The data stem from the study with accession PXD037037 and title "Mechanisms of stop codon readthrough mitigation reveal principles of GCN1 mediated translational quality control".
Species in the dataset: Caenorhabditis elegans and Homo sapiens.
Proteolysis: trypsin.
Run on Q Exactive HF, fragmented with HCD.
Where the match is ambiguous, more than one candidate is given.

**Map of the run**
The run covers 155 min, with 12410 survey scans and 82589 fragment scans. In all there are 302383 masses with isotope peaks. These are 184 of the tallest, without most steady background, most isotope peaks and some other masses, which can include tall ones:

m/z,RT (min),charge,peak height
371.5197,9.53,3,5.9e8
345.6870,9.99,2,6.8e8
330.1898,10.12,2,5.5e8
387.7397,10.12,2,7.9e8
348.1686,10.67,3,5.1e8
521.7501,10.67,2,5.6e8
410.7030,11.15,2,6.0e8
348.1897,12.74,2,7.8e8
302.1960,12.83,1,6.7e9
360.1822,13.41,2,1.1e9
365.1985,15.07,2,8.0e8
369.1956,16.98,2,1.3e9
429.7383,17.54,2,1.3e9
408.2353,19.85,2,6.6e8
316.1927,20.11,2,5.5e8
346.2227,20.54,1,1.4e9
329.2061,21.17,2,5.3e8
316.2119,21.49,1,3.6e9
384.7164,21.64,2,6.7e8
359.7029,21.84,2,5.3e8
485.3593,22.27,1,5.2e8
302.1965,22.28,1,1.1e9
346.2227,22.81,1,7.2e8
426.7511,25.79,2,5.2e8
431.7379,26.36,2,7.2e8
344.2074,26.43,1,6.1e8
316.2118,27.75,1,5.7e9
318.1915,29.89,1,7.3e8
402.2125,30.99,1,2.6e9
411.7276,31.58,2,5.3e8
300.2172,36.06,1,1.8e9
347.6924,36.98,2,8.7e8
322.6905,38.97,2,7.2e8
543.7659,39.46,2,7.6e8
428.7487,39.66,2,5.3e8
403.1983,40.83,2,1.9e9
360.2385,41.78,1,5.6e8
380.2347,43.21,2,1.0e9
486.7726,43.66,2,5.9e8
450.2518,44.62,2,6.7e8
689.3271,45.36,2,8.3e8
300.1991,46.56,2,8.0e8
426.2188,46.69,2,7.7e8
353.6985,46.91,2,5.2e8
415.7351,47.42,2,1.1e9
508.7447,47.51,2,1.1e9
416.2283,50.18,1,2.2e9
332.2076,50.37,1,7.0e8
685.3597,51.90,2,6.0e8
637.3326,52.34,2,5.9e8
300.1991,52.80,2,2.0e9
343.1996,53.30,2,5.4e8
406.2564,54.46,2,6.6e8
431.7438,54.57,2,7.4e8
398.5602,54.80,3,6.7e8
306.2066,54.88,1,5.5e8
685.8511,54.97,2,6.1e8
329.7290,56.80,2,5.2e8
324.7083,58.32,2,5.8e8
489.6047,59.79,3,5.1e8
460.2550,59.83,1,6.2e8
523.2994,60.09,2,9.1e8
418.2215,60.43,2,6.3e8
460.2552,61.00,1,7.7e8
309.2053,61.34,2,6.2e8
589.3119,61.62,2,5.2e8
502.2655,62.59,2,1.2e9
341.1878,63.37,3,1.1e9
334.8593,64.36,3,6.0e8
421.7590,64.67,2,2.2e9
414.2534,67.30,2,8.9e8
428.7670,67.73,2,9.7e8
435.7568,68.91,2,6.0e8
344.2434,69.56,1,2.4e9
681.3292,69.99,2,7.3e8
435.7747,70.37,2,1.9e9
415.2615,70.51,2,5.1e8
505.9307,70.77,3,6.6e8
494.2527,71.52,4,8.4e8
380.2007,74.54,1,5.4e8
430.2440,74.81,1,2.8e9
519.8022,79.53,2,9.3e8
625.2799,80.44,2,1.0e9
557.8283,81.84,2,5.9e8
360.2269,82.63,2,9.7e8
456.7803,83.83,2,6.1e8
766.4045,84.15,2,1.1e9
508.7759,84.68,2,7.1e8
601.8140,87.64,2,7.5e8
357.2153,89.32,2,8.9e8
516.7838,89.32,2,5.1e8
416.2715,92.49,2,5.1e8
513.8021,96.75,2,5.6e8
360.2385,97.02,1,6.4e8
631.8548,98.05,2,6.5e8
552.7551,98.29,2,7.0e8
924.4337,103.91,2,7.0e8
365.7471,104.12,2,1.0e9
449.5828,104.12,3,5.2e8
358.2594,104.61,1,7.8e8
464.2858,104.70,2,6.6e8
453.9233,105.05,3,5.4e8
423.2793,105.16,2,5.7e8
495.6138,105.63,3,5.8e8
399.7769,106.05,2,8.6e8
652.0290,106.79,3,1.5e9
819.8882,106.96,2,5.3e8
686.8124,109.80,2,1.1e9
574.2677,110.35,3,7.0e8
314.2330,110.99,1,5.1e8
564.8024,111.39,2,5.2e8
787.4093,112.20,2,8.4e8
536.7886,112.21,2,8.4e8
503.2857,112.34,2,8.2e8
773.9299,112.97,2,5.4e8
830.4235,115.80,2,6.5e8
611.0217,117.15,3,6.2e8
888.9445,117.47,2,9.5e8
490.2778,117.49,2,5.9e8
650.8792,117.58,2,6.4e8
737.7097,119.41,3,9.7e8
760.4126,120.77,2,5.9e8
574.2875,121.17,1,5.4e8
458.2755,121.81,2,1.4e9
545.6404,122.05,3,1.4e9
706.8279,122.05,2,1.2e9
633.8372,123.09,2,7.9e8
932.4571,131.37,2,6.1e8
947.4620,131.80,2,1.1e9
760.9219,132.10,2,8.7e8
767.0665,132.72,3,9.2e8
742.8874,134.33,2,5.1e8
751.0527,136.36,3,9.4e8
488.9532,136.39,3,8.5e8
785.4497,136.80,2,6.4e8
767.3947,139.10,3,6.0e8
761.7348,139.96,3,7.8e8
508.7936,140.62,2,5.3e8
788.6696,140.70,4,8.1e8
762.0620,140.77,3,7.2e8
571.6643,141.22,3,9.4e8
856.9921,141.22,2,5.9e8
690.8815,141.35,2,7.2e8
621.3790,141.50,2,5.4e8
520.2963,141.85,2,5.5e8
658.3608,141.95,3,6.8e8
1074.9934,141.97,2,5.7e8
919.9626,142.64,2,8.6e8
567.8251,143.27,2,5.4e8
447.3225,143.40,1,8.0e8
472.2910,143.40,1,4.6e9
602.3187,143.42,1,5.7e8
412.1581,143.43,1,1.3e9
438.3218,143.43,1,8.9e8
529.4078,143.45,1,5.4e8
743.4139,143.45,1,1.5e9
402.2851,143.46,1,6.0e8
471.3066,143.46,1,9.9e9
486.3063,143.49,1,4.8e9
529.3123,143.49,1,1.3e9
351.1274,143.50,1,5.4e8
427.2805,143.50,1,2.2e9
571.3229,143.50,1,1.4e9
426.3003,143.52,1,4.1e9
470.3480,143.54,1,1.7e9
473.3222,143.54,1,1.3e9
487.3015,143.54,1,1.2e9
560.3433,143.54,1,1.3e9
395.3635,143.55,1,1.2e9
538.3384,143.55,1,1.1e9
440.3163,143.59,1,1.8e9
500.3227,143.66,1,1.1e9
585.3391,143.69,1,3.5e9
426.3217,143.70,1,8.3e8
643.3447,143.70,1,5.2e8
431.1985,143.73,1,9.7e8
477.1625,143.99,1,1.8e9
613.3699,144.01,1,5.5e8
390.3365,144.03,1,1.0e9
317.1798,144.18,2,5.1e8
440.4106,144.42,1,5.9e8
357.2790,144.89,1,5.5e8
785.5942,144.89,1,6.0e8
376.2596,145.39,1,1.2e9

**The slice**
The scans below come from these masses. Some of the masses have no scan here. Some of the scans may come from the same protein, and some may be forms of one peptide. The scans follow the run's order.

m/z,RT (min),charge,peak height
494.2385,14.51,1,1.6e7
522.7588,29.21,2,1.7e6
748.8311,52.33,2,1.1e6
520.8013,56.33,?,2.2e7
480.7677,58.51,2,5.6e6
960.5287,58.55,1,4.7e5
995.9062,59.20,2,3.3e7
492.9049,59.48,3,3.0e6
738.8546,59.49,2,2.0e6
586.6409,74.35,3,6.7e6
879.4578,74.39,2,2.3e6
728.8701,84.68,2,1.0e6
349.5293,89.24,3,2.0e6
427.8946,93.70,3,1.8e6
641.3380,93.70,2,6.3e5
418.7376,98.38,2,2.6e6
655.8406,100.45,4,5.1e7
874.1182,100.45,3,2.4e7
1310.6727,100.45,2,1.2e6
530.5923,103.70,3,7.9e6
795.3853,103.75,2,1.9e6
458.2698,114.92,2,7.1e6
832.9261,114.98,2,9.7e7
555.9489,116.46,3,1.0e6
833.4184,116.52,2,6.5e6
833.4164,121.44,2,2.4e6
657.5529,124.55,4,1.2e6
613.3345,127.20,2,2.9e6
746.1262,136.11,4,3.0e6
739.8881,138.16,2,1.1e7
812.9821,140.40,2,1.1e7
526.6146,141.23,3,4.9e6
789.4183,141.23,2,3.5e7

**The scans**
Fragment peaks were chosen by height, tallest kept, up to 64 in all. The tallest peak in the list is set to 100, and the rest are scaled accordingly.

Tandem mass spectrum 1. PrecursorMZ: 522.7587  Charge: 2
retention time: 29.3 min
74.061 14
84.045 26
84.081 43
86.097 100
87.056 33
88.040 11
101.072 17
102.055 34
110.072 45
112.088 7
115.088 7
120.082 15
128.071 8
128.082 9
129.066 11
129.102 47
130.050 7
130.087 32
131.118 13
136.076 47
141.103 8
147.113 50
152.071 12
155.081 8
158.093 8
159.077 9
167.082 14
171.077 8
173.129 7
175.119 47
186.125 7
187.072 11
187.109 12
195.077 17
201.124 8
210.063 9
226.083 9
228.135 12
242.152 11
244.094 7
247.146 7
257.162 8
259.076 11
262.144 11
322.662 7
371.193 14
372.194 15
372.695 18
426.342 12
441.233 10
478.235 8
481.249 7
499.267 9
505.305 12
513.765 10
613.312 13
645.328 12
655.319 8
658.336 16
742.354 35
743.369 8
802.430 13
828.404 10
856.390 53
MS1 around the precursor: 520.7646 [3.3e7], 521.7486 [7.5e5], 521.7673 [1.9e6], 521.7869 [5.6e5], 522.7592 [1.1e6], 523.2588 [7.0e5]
Call: NRIDGGENVA (95%)
Protein: Histone deacetylase (hda-3, G5ECH0)
Assigned peaks: 84.045 -> imm E-H2O | 86.097 -> imm L/I | 87.056 -> a1 | 88.040 -> imm D | 102.055 -> imm E | 112.088 -> imm R-NH3 | 226.083 -> GGE-H2O internal | 244.094 -> GGE internal | 478.235 -> b9^2 | 481.249 -> b4-H2O | 499.267 -> b4 | 513.765 -> prec-H2O^2 | 613.312 -> b6 | 742.354 -> b7 | 828.404 -> a8 | 856.390 -> b8

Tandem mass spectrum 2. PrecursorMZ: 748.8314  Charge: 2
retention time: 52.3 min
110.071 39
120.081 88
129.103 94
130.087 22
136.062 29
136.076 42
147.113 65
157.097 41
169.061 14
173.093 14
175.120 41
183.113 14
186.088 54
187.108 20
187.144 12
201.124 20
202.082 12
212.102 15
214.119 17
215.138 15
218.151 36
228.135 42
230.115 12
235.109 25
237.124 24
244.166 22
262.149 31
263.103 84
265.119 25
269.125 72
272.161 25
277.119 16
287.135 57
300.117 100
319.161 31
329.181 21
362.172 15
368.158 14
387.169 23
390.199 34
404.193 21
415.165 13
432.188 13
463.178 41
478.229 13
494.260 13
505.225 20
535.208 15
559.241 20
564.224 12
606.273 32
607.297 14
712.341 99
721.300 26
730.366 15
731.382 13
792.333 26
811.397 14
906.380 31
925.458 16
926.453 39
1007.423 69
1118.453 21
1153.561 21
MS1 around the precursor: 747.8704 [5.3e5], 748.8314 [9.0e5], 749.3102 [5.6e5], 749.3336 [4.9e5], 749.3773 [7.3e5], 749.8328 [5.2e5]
Call: FDVQTNADTDAGDK (99%)
Protein: CUB-like domain-containing protein (CELE_F20G2.5, Q93543)
Assigned peaks: 120.081 -> imm F | 129.103 -> y1-H2O | 130.087 -> y1-NH3 | 147.113 -> y1 | 235.109 -> a2 | 263.103 -> b2 | 269.125 -> TNA-H2O internal | 287.135 -> TNA internal | 319.161 -> y3 | 329.181 -> VQT internal | 362.172 -> b3 | 390.199 -> y4 | 505.225 -> y5 | 559.241 -> y11-H2O^2 | 606.273 -> y6 | 721.300 -> y7 | 792.333 -> y8 | 906.380 -> y9 | 1007.423 -> y10 | 1118.453 -> y11-NH3

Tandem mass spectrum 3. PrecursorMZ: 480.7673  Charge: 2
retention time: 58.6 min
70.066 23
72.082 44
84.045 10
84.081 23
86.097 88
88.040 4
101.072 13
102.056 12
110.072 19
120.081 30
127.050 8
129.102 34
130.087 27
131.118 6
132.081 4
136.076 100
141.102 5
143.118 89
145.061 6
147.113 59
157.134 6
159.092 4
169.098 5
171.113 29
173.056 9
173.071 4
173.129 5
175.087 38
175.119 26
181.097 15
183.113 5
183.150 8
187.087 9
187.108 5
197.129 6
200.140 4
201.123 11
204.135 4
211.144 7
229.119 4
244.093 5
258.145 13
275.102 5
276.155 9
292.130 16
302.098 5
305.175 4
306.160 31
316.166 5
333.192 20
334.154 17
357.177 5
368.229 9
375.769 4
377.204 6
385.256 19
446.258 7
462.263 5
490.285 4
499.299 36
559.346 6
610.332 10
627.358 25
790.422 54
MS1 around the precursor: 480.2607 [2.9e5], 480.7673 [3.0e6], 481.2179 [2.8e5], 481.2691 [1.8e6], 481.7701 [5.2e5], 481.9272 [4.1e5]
Call: AVYQNPLR (98%)
Protein: NADH dehydrogenase [ubiquinone] 1 alpha subcomplex subunit 7 (ndua-7, O02267)
Assigned peaks: 70.066 -> imm P | 72.082 -> imm V | 84.045 -> imm Q-NH3 | 86.097 -> imm L/I | 101.072 -> imm Q | 136.076 -> imm Y | 143.118 -> a2 | 171.113 -> b2 | 175.119 -> y1 | 183.150 -> PL-CO internal | 211.144 -> PL internal | 292.130 -> YQ internal | 316.166 -> b3-H2O | 368.229 -> y3-NH3 | 385.256 -> y3 | 499.299 -> y4 | 610.332 -> y5-NH3 | 627.358 -> y5 | 790.422 -> y6

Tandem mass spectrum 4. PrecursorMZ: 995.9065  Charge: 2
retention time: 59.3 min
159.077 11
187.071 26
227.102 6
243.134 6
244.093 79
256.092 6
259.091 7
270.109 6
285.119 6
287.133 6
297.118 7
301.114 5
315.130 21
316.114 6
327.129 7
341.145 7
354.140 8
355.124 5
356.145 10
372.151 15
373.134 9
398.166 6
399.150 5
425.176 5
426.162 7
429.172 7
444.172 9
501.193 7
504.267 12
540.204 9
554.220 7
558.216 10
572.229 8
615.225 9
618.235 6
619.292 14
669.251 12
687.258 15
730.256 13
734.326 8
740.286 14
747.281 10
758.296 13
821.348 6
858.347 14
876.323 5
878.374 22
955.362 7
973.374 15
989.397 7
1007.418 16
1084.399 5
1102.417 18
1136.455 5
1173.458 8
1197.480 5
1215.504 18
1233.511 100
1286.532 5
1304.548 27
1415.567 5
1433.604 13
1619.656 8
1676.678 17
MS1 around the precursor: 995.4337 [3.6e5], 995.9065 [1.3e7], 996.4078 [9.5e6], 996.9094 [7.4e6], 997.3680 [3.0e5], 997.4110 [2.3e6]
Call: DAGAGGEEAPEEGSDDKDEL (99%)
Protein: Heat shock 70 kDa protein C (hsp-3, P27420)
Assigned peaks: 159.077 -> a2 | 187.071 -> b2 | 227.102 -> PE internal | 243.134 -> y2-H2O | 244.093 -> b3 | 259.091 -> EE internal | 287.133 -> a4 | 297.118 -> b4-H2O | 315.130 -> b4 | 316.114 -> GEE internal | 354.140 -> b5-H2O | 356.145 -> PEE internal | 372.151 -> b5 | 373.134 -> GGEE internal | 429.172 -> b6 | 504.267 -> y4 | 540.204 -> b7-H2O | 558.216 -> b7 | 615.225 -> PEEGSD internal | 619.292 -> y5 | 669.251 -> b8-H2O | 687.258 -> b8 | 734.326 -> y6 | 740.286 -> b9-H2O | 758.296 -> b9 | 821.348 -> y7 | 878.374 -> y8 | 989.397 -> y9-H2O | 1007.418 -> y9 | 1136.455 -> y10 | 1215.504 -> y11-H2O | 1233.511 -> y11 | 1286.532 -> y12-H2O | 1304.548 -> y12 | 1433.604 -> y13 | 1619.656 -> y15 | 1676.678 -> y16

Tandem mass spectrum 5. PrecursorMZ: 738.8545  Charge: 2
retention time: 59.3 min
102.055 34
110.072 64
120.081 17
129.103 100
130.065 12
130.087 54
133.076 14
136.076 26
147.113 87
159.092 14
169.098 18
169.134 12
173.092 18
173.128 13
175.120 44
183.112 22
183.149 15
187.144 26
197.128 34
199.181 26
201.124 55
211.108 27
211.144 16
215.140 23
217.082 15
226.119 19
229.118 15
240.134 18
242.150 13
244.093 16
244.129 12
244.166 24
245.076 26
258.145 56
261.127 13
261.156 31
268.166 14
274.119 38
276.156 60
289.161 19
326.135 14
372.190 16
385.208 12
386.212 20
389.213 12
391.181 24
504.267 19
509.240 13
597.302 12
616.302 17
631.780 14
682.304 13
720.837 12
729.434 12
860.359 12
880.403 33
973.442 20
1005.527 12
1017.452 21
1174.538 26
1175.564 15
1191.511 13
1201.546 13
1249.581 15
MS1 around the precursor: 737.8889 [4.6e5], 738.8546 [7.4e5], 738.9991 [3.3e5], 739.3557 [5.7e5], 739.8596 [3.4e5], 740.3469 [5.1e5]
Call: LTASSHGGFDIDEK (99%)
Protein: Golgi SNAP receptor complex member 1 (gos-28, Q95ZW1)
Assigned peaks: 102.055 -> imm E | 110.072 -> imm H | 120.081 -> imm F | 129.103 -> y1-H2O | 130.087 -> y1-NH3 | 147.113 -> y1 | 173.092 -> TA internal | 187.144 -> a2 | 197.128 -> b2-H2O | 201.124 -> DI-CO internal | 215.140 -> b2 | 217.082 -> DE-CO internal | 229.118 -> DI internal | 245.076 -> DE internal | 258.145 -> y2-H2O | 268.166 -> b3-H2O | 276.156 -> y2 | 391.181 -> y3 | 504.267 -> y4 | 509.240 -> y9^2 | 597.302 -> b6 | 631.780 -> y12^2 | 682.304 -> y13^2 | 880.403 -> y8 | 973.442 -> b10 | 1017.452 -> y9 | 1191.511 -> y11 | 1201.546 -> b12

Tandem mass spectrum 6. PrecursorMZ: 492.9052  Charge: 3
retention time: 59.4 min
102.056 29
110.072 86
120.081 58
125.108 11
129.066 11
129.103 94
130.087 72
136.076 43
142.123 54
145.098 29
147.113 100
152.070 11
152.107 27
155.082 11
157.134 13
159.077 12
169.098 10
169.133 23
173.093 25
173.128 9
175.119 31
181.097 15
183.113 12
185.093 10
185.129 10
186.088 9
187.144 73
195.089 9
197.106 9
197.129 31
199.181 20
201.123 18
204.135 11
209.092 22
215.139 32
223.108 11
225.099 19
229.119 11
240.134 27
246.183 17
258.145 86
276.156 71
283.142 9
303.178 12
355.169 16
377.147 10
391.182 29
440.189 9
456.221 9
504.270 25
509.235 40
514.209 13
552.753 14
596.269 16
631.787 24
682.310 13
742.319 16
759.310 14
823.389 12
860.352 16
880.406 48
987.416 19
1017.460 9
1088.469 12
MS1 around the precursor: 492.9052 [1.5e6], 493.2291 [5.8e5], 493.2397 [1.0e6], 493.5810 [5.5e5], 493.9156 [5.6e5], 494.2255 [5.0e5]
Same neutral mass as scan 5, in a different charge state and at about the same time. The peaks in common include scan 5's y2, y3, y4, y8, y9, y9^2, y12^2 and y13^2.
Call: LTASSHGGFDIDEK (99%)
Protein: Golgi SNAP receptor complex member 1 (gos-28, Q95ZW1)
Assigned peaks: 102.056 -> imm E | 110.072 -> imm H | 120.081 -> imm F | 129.103 -> y1-H2O | 130.087 -> y1-NH3 | 145.098 -> TA-CO internal | 147.113 -> y1 | 155.082 -> TA-H2O internal | 159.077 -> AS internal | 173.093 -> TA internal | 187.144 -> a2 | 195.089 -> HG internal | 197.129 -> b2-H2O | 201.123 -> DI-CO internal | 215.139 -> b2 | 225.099 -> SH internal | 229.119 -> DI internal | 258.145 -> y2-H2O | 276.156 -> y2 | 377.147 -> GGFD internal | 391.182 -> y3 | 504.270 -> y4 | 509.235 -> y9^2 | 552.753 -> y10^2 | 596.269 -> y11^2 | 631.787 -> y12^2 | 682.310 -> y13^2 | 823.389 -> y7 | 880.406 -> y8 | 1017.460 -> y9

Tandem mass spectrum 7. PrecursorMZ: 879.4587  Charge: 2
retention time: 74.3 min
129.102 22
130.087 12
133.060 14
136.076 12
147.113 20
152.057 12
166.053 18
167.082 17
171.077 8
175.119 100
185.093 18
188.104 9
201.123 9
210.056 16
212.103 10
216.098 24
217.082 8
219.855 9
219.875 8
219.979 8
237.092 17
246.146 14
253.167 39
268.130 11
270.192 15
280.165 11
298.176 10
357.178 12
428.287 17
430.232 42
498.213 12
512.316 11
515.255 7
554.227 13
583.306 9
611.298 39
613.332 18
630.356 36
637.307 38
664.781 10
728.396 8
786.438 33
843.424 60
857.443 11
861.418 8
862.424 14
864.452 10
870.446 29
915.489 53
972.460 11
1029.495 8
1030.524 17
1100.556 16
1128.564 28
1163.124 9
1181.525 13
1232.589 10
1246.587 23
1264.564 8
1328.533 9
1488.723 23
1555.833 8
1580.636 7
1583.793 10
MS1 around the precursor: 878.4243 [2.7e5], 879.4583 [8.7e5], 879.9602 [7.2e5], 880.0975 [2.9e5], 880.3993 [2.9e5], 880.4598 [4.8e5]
Call: IRLESEDEGVPSTAVR (99%)
Protein: Cyclin-dependent kinase 1 (cdk-1, P34556)
Assigned peaks: 167.082 -> PS-H2O internal | 175.119 -> y1 | 185.093 -> PS internal | 217.082 -> ES internal | 253.167 -> b2-NH3 | 270.192 -> b2 | 357.178 -> PSTA internal | 512.316 -> b4 | 515.255 -> b9^2 | 613.332 -> y6-NH3 | 630.356 -> y6 | 728.396 -> b6 | 786.438 -> y8 | 843.424 -> b7 | 870.446 -> prec-H2O^2 | 915.489 -> y9 | 972.460 -> b8 | 1029.495 -> b9 | 1030.524 -> y10 | 1100.556 -> a10 | 1128.564 -> b10 | 1246.587 -> y12 | 1488.723 -> y14 | 1583.793 -> b15

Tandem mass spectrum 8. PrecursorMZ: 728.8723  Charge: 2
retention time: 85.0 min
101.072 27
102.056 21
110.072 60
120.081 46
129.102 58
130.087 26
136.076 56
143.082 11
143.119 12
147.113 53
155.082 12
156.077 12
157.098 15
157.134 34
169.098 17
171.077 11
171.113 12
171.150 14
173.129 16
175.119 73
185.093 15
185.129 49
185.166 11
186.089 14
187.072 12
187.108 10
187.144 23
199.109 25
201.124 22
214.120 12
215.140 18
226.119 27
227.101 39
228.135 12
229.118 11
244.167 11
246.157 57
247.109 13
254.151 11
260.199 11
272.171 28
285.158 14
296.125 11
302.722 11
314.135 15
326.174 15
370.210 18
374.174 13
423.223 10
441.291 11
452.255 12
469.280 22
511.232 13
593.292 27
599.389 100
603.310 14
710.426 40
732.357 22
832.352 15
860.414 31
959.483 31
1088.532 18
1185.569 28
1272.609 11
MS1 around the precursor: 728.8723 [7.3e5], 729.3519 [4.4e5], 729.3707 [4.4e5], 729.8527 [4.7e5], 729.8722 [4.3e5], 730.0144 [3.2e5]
Call: ALSPEVQEEIDAR (99%)
Protein: Cytochrome c oxidase polypeptide VIIc (CELE_F29B9.11, Q9GYI1)
Assigned peaks: 101.072 -> imm Q | 102.056 -> imm E | 157.134 -> a2 | 175.119 -> y1 | 185.129 -> b2 | 244.167 -> a3 | 246.157 -> y2 | 254.151 -> b3-H2O | 296.125 -> SPE-H2O internal | 314.135 -> SPE internal | 326.174 -> PEV internal | 593.292 -> y10^2 | 603.310 -> y5 | 732.357 -> y6 | 860.414 -> y7 | 959.483 -> y8 | 1088.532 -> y9 | 1185.569 -> y10 | 1272.609 -> y11

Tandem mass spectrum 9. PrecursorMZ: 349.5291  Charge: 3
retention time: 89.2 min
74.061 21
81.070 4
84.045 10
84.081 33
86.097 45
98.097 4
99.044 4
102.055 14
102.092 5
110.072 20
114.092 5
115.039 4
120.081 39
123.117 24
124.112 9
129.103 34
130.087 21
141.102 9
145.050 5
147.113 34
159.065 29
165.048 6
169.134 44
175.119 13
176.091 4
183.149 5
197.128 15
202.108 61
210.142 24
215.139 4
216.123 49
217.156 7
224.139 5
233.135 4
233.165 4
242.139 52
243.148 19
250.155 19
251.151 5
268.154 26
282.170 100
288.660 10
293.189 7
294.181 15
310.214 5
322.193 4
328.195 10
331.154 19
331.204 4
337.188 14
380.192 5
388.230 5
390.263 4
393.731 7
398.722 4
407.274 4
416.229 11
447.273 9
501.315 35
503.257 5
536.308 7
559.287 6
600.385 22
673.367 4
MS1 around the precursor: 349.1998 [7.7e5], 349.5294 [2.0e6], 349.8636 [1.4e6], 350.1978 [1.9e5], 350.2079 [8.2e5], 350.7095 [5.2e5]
Call: LLM[Oxidation]EHIFK (40%)
Protein: Nuclear receptor subfamily 2 group C member 1 (NR2C1, P13056, Homo sapiens), if the peptide is right
Assigned peaks: 74.061 -> y1^2 | 84.045 -> imm E-H2O | 84.081 -> imm K-NH3 | 86.097 -> imm L/I | 102.055 -> imm E | 110.072 -> imm H | 120.081 -> imm F | 129.103 -> y1-H2O | 130.087 -> y1-NH3 | 147.113 -> y1 | 294.181 -> y2 | 310.214 -> b3-CH4SO | 328.195 -> prec-CH4SO^3 | 337.188 -> y5^2 | 380.192 -> EHI internal | 503.257 -> b4 | 673.367 -> y5

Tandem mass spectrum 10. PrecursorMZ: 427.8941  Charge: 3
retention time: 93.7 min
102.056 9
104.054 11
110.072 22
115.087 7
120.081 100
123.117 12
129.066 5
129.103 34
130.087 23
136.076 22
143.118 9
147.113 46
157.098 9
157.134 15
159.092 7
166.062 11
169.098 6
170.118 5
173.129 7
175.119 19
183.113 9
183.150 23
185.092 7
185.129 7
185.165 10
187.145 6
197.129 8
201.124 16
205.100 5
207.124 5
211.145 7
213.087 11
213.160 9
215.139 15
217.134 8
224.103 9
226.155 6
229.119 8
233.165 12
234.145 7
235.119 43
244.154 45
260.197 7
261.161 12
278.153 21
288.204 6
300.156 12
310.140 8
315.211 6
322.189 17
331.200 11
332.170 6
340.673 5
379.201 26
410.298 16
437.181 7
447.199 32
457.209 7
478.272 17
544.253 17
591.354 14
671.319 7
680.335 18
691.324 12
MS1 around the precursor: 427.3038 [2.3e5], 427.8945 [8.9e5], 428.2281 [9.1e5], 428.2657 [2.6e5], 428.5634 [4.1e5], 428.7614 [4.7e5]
Call: PHPDPFLVTMK (99%)
Protein: R151.8A protein (R151.8A, G5EG26)
Assigned peaks: 104.054 -> imm M | 110.072 -> imm H | 120.081 -> imm F | 129.103 -> y1-H2O | 130.087 -> y1-NH3 | 147.113 -> y1 | 173.129 -> VT-CO internal | 183.113 -> VT-H2O internal | 185.092 -> PD-CO internal | 185.165 -> LV-CO internal | 201.124 -> VT internal | 207.124 -> a2 | 213.087 -> PD internal | 213.160 -> LV internal | 224.103 -> b4^2 | 233.165 -> FL-CO internal | 235.119 -> b2 | 261.161 -> FL internal | 278.153 -> y2 | 310.140 -> PDP internal | 332.170 -> b3 | 379.201 -> y3 | 447.199 -> b4 | 457.209 -> PDPF internal | 478.272 -> y4 | 544.253 -> b5 | 591.354 -> y5 | 691.324 -> b6

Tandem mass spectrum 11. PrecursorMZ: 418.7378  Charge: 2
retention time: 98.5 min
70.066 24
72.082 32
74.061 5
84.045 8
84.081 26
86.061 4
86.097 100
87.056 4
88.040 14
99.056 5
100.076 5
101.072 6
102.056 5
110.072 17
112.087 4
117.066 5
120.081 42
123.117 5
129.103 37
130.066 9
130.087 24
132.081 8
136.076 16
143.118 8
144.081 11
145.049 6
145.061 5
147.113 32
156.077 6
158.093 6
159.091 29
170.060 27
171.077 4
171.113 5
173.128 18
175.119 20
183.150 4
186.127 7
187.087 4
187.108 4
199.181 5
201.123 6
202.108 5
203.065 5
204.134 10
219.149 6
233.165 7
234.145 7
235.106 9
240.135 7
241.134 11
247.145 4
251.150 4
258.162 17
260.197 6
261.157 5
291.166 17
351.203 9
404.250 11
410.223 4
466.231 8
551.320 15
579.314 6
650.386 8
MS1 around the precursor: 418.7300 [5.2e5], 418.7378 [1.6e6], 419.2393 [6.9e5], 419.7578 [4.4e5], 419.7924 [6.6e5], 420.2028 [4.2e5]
Call: WVFIGSK (99%)
Protein: GDP-L-fucose synthase (ger-1, G5EER4)
Assigned peaks: 72.082 -> imm V | 84.081 -> imm K-NH3 | 86.097 -> imm L/I | 117.066 -> GS-CO internal | 120.081 -> imm F | 129.103 -> y1-H2O | 130.087 -> y1-NH3 | 143.118 -> IG-CO internal | 145.061 -> GS internal | 147.113 -> y1 | 159.091 -> imm W | 171.113 -> IG internal | 219.149 -> VF-CO internal | 233.165 -> FI-CO internal | 234.145 -> y2 | 247.145 -> VF internal | 258.162 -> a2 | 261.157 -> FI internal | 291.166 -> y3 | 404.250 -> y4 | 410.223 -> prec-NH3^2 | 551.320 -> y5 | 650.386 -> y6

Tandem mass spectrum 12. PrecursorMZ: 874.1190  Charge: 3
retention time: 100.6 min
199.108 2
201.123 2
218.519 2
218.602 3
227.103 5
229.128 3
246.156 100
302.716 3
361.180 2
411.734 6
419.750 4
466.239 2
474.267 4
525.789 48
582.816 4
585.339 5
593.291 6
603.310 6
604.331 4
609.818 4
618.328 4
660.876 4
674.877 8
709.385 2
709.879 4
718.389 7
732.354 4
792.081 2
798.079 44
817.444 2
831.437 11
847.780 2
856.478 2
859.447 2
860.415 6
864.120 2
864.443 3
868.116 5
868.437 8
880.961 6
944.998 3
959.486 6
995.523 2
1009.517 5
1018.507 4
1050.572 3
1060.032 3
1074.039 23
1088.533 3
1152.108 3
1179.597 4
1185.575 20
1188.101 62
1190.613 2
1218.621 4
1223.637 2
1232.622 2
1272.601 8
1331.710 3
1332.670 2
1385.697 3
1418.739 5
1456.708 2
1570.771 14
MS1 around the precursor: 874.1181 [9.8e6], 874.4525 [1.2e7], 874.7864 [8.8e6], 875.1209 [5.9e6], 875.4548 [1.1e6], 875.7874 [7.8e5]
Relative to scan 8, the neutral mass is about 1163.61 Da heavier. Shared peaks include that scan's y5, y6, y7, y8, y9, y10, y10^2 and y11.
Call: LDSLRPRPDNALSPEVQEEIDAR (99%)
Protein: Cytochrome c oxidase polypeptide VIIc (CELE_F29B9.11, Q9GYI1)
Assigned peaks: 199.108 -> PE-CO internal | 201.123 -> a2 | 227.103 -> PE internal | 229.128 -> y2-NH3 | 246.156 -> y2 | 361.180 -> y3 | 419.750 -> b7^2 | 466.239 -> PRPD internal | 474.267 -> y4 | 525.789 -> b9^2 | 582.816 -> b10^2 | 585.339 -> b5 | 593.291 -> y10^2 | 603.310 -> y5 | 609.818 -> b11-NH3^2 | 618.328 -> b11^2 | 674.877 -> b12^2 | 709.385 -> b13-H2O^2 | 709.879 -> b13-NH3^2 | 718.389 -> b13^2 | 732.354 -> y6 | 798.079 -> y21^3 | 831.437 -> b15^2 | 860.415 -> y7 | 868.116 -> prec-H2O^3 | 868.437 -> prec-NH3^3 | 880.961 -> b16^2 | 944.998 -> b17^2 | 959.486 -> y8 | 1009.517 -> b18^2 | 1018.507 -> y18^2 | 1050.572 -> b9 | 1074.039 -> b19^2 | 1088.533 -> y9 | 1179.597 -> b21-NH3^2 | 1185.575 -> y10 | 1188.101 -> b21^2 | 1218.621 -> b11-NH3 | 1223.637 -> b22^2 | 1272.601 -> y11 | 1331.710 -> b12-NH3 | 1385.697 -> y12 | 1418.739 -> b13-NH3 | 1456.708 -> y13 | 1570.771 -> y14

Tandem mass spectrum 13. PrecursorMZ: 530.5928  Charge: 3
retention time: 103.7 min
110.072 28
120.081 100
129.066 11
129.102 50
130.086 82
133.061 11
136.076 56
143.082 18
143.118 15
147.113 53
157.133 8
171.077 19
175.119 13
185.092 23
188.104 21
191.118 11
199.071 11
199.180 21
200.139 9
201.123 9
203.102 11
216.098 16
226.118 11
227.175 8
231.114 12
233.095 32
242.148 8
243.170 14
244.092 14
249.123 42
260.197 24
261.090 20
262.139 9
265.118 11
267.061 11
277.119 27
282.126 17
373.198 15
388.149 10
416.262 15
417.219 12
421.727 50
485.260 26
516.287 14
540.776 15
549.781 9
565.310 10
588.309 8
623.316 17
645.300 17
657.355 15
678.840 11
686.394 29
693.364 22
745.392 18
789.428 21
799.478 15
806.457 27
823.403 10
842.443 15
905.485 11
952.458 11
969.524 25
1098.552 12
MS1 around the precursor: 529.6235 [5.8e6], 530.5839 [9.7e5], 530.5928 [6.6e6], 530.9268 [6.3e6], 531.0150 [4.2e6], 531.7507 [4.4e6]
Call: NTEFEYLQRFDK (99%)
Protein: NADH dehydrogenase [ubiquinone] 1 alpha subcomplex subunit 7 (ndua-7, O02267)
Assigned peaks: 120.081 -> imm F | 129.102 -> y1-H2O | 130.086 -> y1-NH3 | 136.076 -> imm Y | 147.113 -> y1 | 188.104 -> a2 | 199.071 -> b2-NH3 | 216.098 -> b2 | 242.148 -> LQ internal | 249.123 -> EF-CO internal | 262.139 -> y2 | 277.119 -> EF internal | 485.260 -> y7^2 | 540.776 -> y8-H2O^2 | 549.781 -> y8^2 | 565.310 -> y4 | 623.316 -> y9^2 | 678.840 -> y10-H2O^2 | 693.364 -> y5 | 789.428 -> y6-NH3 | 806.457 -> y6 | 969.524 -> y7 | 1098.552 -> y8

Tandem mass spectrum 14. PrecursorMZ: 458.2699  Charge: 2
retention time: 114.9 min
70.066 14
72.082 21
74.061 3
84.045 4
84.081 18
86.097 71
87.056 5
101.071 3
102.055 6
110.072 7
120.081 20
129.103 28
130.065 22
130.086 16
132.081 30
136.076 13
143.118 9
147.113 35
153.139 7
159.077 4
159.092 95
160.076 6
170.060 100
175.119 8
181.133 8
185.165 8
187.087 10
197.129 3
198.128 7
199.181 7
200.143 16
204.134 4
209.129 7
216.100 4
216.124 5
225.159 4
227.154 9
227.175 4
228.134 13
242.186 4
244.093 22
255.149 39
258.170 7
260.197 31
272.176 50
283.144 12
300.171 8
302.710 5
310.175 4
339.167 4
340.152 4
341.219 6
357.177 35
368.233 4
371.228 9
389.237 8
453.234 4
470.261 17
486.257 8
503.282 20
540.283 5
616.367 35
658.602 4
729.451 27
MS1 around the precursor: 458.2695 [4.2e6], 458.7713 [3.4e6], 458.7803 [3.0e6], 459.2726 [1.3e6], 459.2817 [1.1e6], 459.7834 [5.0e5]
Call: WLINELK (99%)
Protein: R151.8A protein (R151.8A, G5EG26)
Assigned peaks: 84.045 -> imm E-H2O | 84.081 -> imm K-NH3 | 86.097 -> imm L/I | 87.056 -> imm N | 102.055 -> imm E | 129.103 -> y1-H2O | 130.086 -> y1-NH3 | 147.113 -> y1 | 159.092 -> imm W | 199.181 -> LI-CO internal | 216.100 -> NE-CO internal | 227.175 -> LI internal | 228.134 -> IN internal | 242.186 -> y2-H2O | 244.093 -> NE internal | 260.197 -> y2 | 272.176 -> a2 | 300.171 -> b2 | 339.167 -> INE-H2O internal | 341.219 -> LIN internal | 357.177 -> INE internal | 371.228 -> y3-H2O | 389.237 -> y3 | 470.261 -> LINE internal | 486.257 -> y4-NH3 | 503.282 -> y4 | 616.367 -> y5 | 729.451 -> y6

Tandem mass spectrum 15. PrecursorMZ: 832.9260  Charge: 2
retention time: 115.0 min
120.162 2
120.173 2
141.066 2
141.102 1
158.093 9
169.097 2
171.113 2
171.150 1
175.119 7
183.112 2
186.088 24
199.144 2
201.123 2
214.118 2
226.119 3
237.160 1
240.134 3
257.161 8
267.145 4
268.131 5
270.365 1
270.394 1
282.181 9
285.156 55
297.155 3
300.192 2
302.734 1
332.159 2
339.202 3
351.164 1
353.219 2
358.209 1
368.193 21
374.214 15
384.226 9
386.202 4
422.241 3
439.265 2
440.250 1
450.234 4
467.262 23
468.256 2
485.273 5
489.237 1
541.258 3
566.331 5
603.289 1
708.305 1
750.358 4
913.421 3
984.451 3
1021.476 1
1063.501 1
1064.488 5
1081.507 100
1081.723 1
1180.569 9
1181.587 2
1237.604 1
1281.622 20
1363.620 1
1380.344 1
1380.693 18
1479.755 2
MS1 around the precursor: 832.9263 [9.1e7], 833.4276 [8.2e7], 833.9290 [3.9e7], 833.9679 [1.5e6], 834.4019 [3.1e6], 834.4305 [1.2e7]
Call: NAVVTVPAYFNDAQR (99%)
Protein: Heat shock 70 kDa protein C (hsp-3, P27420)
Assigned peaks: 141.102 -> PA-CO internal | 158.093 -> a2 | 169.097 -> PA internal | 171.113 -> AV internal | 171.150 -> VV-CO internal | 175.119 -> y1 | 183.112 -> VT-H2O internal | 186.088 -> b2 | 199.144 -> VV internal | 201.123 -> VT internal | 257.161 -> a3 | 267.145 -> b3-H2O | 268.131 -> b3-NH3 | 282.181 -> VVT-H2O internal | 285.156 -> b3 | 300.192 -> VVT internal | 332.159 -> PAY internal | 374.214 -> y3 | 384.226 -> b4 | 467.262 -> b5-H2O | 485.273 -> b5 | 489.237 -> y4 | 541.258 -> y9^2 | 566.331 -> b6-H2O | 603.289 -> y5 | 750.358 -> y6 | 913.421 -> y7 | 984.451 -> y8 | 1063.501 -> y9-H2O | 1064.488 -> y9-NH3 | 1081.507 -> y9 | 1180.569 -> y10 | 1281.622 -> y11 | 1380.693 -> y12 | 1479.755 -> y13

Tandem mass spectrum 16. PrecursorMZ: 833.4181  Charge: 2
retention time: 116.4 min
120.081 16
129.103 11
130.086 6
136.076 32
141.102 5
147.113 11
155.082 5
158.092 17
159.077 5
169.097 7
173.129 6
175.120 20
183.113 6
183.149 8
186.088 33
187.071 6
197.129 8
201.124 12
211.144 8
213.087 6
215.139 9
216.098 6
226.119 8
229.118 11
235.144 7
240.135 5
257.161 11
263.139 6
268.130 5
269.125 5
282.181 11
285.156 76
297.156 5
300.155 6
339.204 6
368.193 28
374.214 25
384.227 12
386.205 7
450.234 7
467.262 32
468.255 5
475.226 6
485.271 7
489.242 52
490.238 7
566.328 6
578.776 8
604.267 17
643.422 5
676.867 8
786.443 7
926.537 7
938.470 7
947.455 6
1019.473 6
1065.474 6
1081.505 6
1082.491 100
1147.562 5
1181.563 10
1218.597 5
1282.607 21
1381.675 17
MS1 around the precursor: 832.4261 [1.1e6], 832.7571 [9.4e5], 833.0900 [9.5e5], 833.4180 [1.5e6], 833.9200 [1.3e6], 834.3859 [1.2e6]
Relative to scan 15, this peptide measures about 0.98 Da heavier. Recurring here: that scan's b2, b3, b4, b5, y1, y3 and y4. Shifted by that mass: that scan's y5 to 604.267, y9 to 1082.491, y10 to 1181.563, y11 to 1282.607, y12 to 1381.675.
Call: NAVVTVPAYFN[Deamidated]DAQR (99%)
Protein: Heat shock 70 kDa protein C (hsp-3, P27420)
Assigned peaks: 120.081 -> imm F | 136.076 -> imm Y | 141.102 -> PA-CO internal | 158.092 -> a2 | 159.077 -> DA-CO internal | 169.097 -> PA internal | 173.129 -> VT-CO internal | 175.120 -> y1 | 183.113 -> VT-H2O internal | 186.088 -> b2 | 187.071 -> DA internal | 197.129 -> VP internal | 201.124 -> VT internal | 257.161 -> a3 | 268.130 -> b3-NH3 | 285.156 -> b3 | 374.214 -> y3 | 384.227 -> b4 | 467.262 -> b5-H2O | 485.271 -> b5 | 489.242 -> y4 | 566.328 -> b6-H2O | 604.267 -> y5 | 1065.474 -> y9-NH3 | 1082.491 -> y9 | 1181.563 -> y10 | 1282.607 -> y11 | 1381.675 -> y12

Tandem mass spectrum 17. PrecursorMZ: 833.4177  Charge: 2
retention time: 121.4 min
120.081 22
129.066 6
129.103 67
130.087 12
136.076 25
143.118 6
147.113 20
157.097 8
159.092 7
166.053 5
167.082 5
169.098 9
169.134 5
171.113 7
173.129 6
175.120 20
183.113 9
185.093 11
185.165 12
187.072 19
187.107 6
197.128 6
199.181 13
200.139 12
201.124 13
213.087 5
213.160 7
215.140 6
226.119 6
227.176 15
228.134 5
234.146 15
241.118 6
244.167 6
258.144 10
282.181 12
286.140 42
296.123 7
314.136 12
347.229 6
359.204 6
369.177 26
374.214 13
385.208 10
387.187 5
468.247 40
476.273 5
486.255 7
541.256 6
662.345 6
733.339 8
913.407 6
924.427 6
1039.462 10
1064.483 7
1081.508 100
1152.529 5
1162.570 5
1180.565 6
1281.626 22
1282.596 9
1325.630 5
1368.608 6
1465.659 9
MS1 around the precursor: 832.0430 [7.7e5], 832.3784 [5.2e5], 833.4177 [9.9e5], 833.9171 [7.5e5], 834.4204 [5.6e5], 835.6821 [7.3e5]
Against scan 15, the neutral mass is about 0.98 Da heavier. The peaks in common include that scan's y1, y3, y7, y9, y9^2, y10 and y11. Shifted by that mass: that scan's b2 to 187.072, b3 to 286.140, b4 to 385.208, b5 to 486.255.
Call: N[Deamidated]AVVTVPAYFNDAQR (98%)
Protein: Heat shock 70 kDa protein C (hsp-3, P27420)
Assigned peaks: 120.081 -> imm F | 136.076 -> imm Y | 143.118 -> AV-CO internal | 169.098 -> PA internal | 169.134 -> VP-CO internal | 171.113 -> AV internal | 173.129 -> VT-CO internal | 175.120 -> y1 | 183.113 -> VT-H2O internal | 187.072 -> b2 | 197.128 -> VP internal | 201.124 -> VT internal | 258.144 -> a3 | 286.140 -> b3 | 374.214 -> y3 | 385.208 -> b4 | 468.247 -> b5-H2O | 486.255 -> b5 | 541.256 -> y9^2 | 913.407 -> y7 | 1064.483 -> y9-NH3 | 1081.508 -> y9 | 1162.570 -> y10-H2O | 1180.565 -> y10 | 1281.626 -> y11

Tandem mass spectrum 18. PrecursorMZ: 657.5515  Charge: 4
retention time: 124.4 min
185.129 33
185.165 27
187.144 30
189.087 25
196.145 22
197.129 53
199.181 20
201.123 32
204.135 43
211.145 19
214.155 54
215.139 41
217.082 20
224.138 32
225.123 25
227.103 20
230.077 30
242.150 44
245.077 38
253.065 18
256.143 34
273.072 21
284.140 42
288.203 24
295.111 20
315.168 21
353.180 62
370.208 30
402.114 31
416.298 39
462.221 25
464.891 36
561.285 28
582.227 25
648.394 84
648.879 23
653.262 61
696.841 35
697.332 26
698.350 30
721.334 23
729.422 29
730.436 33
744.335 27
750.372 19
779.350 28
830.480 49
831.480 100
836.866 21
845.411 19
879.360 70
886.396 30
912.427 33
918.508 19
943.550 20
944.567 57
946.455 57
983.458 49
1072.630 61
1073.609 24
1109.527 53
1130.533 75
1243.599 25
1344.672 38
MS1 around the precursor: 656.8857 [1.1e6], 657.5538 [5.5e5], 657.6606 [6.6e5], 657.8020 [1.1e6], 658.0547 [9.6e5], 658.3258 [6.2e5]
Call: DTNNHAPEIENPWYTFHVEEGK (99%)
Protein: Calsyntenin-1 (casy-1, G5ED46)
Assigned peaks: 189.087 -> a2 | 204.135 -> y2 | 217.082 -> b2 | 315.168 -> y3-H2O | 462.221 -> y4 | 464.891 -> y11^3 | 561.285 -> y5 | 582.227 -> b5 | 653.262 -> b6 | 696.841 -> y11^2 | 698.350 -> y6 | 845.411 -> y7 | 879.360 -> b8 | 946.455 -> y8 | 1109.527 -> y9

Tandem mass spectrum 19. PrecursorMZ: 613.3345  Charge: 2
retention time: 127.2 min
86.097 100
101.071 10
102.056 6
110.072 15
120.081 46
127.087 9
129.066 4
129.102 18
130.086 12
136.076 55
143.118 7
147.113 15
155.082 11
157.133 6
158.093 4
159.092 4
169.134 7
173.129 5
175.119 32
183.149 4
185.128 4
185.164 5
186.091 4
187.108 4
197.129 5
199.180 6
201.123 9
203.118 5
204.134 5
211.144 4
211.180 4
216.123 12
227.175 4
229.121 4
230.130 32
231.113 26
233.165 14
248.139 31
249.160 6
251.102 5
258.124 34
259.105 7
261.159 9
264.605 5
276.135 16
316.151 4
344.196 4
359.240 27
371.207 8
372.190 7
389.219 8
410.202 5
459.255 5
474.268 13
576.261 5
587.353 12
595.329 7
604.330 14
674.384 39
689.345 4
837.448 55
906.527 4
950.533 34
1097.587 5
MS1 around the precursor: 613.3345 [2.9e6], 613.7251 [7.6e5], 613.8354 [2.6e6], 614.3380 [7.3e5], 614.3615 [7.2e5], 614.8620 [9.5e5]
Call: QFIYSIDLAR (99%)
Protein: GDP-L-fucose synthase (ger-1, G5EER4)
Assigned peaks: 86.097 -> imm L/I | 101.071 -> a1 | 120.081 -> imm F | 136.076 -> imm Y | 157.133 -> LA-CO internal | 158.093 -> y1-NH3 | 173.129 -> SI-CO internal | 175.119 -> y1 | 185.128 -> LA internal | 201.123 -> SI internal | 233.165 -> FI-CO internal | 248.139 -> a2 | 251.102 -> YS internal | 258.124 -> b2-H2O | 259.105 -> b2-NH3 | 261.159 -> FI internal | 276.135 -> b2 | 316.151 -> SID internal | 359.240 -> y3 | 371.207 -> b3-H2O | 372.190 -> b3-NH3 | 389.219 -> b3 | 474.268 -> y4 | 587.353 -> y5 | 604.330 -> prec-H2O^2 | 674.384 -> y6 | 837.448 -> y7 | 950.533 -> y8

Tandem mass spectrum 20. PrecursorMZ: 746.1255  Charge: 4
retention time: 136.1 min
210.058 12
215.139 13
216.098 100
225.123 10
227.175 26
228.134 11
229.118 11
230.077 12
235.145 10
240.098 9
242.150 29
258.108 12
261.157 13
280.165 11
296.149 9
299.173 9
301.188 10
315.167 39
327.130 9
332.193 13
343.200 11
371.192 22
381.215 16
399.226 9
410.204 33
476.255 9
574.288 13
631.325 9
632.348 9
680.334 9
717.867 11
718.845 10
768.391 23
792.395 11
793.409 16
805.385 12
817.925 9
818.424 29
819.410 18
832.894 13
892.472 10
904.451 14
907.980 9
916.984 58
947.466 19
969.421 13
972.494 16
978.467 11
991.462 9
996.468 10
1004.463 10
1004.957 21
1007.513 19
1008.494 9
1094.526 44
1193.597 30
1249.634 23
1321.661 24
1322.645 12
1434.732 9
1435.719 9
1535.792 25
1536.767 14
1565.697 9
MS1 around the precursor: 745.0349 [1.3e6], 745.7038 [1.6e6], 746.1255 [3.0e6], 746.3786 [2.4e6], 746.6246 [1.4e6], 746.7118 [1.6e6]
Call: SQVFSTAADNQPTVTIQVFEGERPMTK (99%)
Protein: Heat shock 70 kDa protein C (hsp-3, P27420)
Assigned peaks: 215.139 -> TI internal | 216.098 -> b2 | 228.134 -> QV internal | 230.077 -> DN internal | 242.150 -> IQ internal | 258.108 -> AAD internal | 315.167 -> b3 | 343.200 -> TIQ internal | 399.226 -> PTVT internal | 476.255 -> y4 | 632.348 -> y5 | 717.867 -> y12^2 | 768.391 -> y13^2 | 792.395 -> b8 | 817.925 -> y14^2 | 818.424 -> y7 | 907.980 -> y16-H2O^2 | 916.984 -> y16^2 | 947.466 -> y8 | 972.494 -> y17-NH3^2 | 1094.526 -> y9 | 1193.597 -> y10 | 1321.661 -> y11 | 1434.732 -> y12 | 1535.792 -> y13

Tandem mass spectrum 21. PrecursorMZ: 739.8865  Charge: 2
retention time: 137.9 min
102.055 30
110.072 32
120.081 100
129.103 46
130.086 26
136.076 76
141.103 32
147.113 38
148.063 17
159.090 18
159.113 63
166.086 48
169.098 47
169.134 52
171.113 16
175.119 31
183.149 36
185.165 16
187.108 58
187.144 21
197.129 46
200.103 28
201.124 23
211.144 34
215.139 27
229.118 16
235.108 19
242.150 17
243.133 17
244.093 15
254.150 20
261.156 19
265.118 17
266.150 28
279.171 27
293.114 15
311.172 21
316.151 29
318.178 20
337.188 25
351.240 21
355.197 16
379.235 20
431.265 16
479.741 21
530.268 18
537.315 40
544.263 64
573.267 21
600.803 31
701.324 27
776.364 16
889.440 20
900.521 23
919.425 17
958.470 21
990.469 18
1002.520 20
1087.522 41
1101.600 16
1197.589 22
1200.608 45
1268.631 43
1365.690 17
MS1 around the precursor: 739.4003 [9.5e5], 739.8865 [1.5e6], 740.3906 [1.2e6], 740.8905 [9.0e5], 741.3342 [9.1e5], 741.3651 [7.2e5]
Call: LPAGNYRGELELF (55%) / LPAGNYRGEELLF (45%)
Protein: Cyclin-dependent kinase 1 (cdk-1, P34556), if the peptide is right
Assigned peaks for the first candidate: 102.055 -> imm E | 120.081 -> imm F | 136.076 -> imm Y | 166.086 -> y1 | 183.149 -> a2 | 211.144 -> b2 | 279.171 -> y2 | 479.741 -> b9^2 | 600.803 -> b11^2 | 958.470 -> b9 | 1197.589 -> y10 | 1200.608 -> b11 | 1268.631 -> y11 | 1365.690 -> y12

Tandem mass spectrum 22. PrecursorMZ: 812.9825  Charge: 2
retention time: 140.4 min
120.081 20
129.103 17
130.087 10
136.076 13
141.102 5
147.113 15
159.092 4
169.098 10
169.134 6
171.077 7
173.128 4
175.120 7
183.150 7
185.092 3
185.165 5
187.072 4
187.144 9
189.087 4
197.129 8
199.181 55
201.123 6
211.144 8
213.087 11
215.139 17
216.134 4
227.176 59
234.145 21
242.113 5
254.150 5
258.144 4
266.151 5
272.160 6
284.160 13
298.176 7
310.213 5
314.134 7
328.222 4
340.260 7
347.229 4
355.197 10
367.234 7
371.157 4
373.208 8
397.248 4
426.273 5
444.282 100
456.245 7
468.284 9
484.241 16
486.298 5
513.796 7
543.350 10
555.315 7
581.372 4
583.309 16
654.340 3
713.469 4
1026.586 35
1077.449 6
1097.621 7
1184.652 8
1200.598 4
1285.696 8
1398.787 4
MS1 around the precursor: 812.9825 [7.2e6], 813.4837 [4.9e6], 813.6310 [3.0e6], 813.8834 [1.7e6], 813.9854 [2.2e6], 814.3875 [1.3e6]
Call: LILTSAPDTGLVPLSK (99%)
Protein: Isochorismatase domain-containing protein 1 (marb-1, Q20062)
Assigned peaks: 129.103 -> y1-H2O | 130.087 -> y1-NH3 | 141.102 -> AP-CO internal | 147.113 -> y1 | 169.098 -> AP internal | 169.134 -> VP-CO internal | 171.077 -> TS-H2O internal | 173.128 -> LS-CO internal | 183.150 -> PL-CO internal | 185.092 -> PD-CO internal | 187.144 -> LT-CO internal | 189.087 -> TS internal | 197.129 -> VP internal | 199.181 -> a2 | 201.123 -> LS internal | 211.144 -> PL internal | 213.087 -> PD internal | 215.139 -> LT internal | 216.134 -> y2-H2O | 227.176 -> b2 | 234.145 -> y2 | 254.150 -> TGL-H2O internal | 272.160 -> TGL internal | 298.176 -> PLS internal | 310.213 -> LVP internal | 314.134 -> PDT internal | 328.222 -> ILT internal | 340.260 -> b3 | 347.229 -> y3 | 367.234 -> GLVP internal | 371.157 -> SAPD internal | 373.208 -> LTSA internal | 397.248 -> VPLS internal | 426.273 -> y4-H2O | 444.282 -> y4 | 484.241 -> PDTGL internal | 513.796 -> y10^2 | 543.350 -> y5 | 581.372 -> b6-H2O | 583.309 -> PDTGLV internal | 1026.586 -> y10 | 1097.621 -> y11 | 1184.652 -> y12 | 1285.696 -> y13 | 1398.787 -> y14

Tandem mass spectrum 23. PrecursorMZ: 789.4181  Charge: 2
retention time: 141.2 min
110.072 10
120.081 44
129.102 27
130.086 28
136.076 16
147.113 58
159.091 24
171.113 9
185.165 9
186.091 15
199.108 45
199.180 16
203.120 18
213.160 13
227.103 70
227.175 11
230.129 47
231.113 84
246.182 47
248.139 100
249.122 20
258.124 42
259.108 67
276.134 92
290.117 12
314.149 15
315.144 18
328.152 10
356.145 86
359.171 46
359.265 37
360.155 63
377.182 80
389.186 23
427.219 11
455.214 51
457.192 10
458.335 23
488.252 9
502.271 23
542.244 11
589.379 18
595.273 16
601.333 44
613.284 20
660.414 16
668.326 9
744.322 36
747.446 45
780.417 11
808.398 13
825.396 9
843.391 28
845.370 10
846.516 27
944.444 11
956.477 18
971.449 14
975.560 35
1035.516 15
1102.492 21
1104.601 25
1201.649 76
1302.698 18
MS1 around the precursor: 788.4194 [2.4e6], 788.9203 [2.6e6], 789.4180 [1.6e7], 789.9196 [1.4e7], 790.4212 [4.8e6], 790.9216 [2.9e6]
Call: QFTPEEVSAMVLVK (99%)
Protein: Heat shock 70 kDa protein C (hsp-3, P27420)
Assigned peaks: 120.081 -> imm F | 129.102 -> y1-H2O | 130.086 -> y1-NH3 | 147.113 -> y1 | 171.113 -> TP-CO internal | 185.165 -> VL-CO internal | 199.108 -> TP internal | 213.160 -> VL internal | 227.103 -> PE internal | 231.113 -> FT-H2O internal | 246.182 -> y2 | 248.139 -> a2 | 249.122 -> FT internal | 258.124 -> b2-H2O | 259.108 -> b2-NH3 | 276.134 -> b2 | 290.117 -> SAM internal | 328.152 -> TPE internal | 356.145 -> PEE internal | 359.171 -> b3-H2O | 359.265 -> y3 | 360.155 -> b3-NH3 | 377.182 -> b3 | 389.186 -> VSAM internal | 455.214 -> PEEV internal | 457.192 -> TPEE internal | 458.335 -> y4 | 542.244 -> PEEVS internal | 589.379 -> y5 | 601.333 -> y11^2 | 613.284 -> PEEVSA internal | 660.414 -> y6 | 747.446 -> y7 | 780.417 -> prec-H2O^2 | 846.516 -> y8 | 971.449 -> b9-H2O | 975.560 -> y9 | 1102.492 -> b10-H2O | 1104.601 -> y10 | 1201.649 -> y11 | 1302.698 -> y12

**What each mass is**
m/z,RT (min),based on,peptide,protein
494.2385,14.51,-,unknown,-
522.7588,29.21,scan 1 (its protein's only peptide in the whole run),NRIDGGENVA,hda-3 (rests on one peptide)
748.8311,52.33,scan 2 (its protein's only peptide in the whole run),FDVQTNADTDAGDK,CUB-like domain-containing protein (Q93543) (rests on one peptide)
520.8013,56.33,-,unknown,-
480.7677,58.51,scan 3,AVYQNPLR,ndua-7
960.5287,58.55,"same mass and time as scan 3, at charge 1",AVYQNPLR,ndua-7
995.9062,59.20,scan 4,DAGAGGEEAPEEGSDDKDEL,hsp-3
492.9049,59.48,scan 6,LTASSHGGFDIDEK,gos-28
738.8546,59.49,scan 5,LTASSHGGFDIDEK,gos-28
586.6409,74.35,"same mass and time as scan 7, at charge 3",IRLESEDEGVPSTAVR,cdk-1
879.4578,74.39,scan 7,IRLESEDEGVPSTAVR,cdk-1
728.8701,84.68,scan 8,ALSPEVQEEIDAR,Cytochrome c oxidase polypeptide VIIc (Q9GYI1)
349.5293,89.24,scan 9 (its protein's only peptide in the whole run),LLM[Oxidation]EHIFK (only a guess),"NR2C1, if the peptide is right (rests on one peptide)"
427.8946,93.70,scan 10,PHPDPFLVTMK,R151.8A
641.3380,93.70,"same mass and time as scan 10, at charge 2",PHPDPFLVTMK,R151.8A
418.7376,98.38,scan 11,WVFIGSK,ger-1
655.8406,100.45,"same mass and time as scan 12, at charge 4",LDSLRPRPDNALSPEVQEEIDAR,Cytochrome c oxidase polypeptide VIIc (Q9GYI1)
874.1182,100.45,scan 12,LDSLRPRPDNALSPEVQEEIDAR,Cytochrome c oxidase polypeptide VIIc (Q9GYI1)
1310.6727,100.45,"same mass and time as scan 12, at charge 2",LDSLRPRPDNALSPEVQEEIDAR,Cytochrome c oxidase polypeptide VIIc (Q9GYI1)
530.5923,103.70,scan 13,NTEFEYLQRFDK,ndua-7
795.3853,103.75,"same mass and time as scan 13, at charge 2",NTEFEYLQRFDK,ndua-7
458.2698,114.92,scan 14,WLINELK,R151.8A
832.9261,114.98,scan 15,NAVVTVPAYFNDAQR,hsp-3
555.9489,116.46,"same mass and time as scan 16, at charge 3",NAVVTVPAYFN[Deamidated]DAQR,hsp-3
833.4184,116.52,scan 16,NAVVTVPAYFN[Deamidated]DAQR,hsp-3
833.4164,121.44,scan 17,N[Deamidated]AVVTVPAYFNDAQR,hsp-3
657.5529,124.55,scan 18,DTNNHAPEIENPWYTFHVEEGK,casy-1
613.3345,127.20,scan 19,QFIYSIDLAR,ger-1
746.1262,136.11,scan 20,SQVFSTAADNQPTVTIQVFEGERPMTK,hsp-3
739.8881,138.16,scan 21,LPAGNYRGELELF (uncertain),"cdk-1, if the peptide is right"
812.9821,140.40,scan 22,LILTSAPDTGLVPLSK,marb-1
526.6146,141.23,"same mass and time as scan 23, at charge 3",QFTPEEVSAMVLVK,hsp-3
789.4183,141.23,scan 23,QFTPEEVSAMVLVK,hsp-3

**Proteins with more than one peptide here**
- Scans 3 and 13: 2 peptides of NADH dehydrogenase [ubiquinone] 1 alpha subcomplex subunit 7 (ndua-7, O02267). These scans cover residues 48-55 and 152-163 of its 168 residues.
- Scans 4, 15, 16, 17, 20 and 23: 4 peptides of Heat shock 70 kDa protein C (hsp-3, P27420). These scans cover residues 144-157, 172-186, 453-479 and 642-661 of its 661 residues.
- Scans 8 and 12: 2 peptides of Cytochrome c oxidase polypeptide VIIc (CELE_F29B9.11, Q9GYI1). These scans cover residues 60-82 of its 88 residues.
- Scans 10 and 14: 2 peptides of R151.8A protein (R151.8A, G5EG26). These scans cover residues 57-63 and 150-160 of its 233 residues.
- Scans 11 and 19: 2 peptides of GDP-L-fucose synthase (ger-1, G5EER4). These scans cover residues 32-38 and 210-219 of its 315 residues.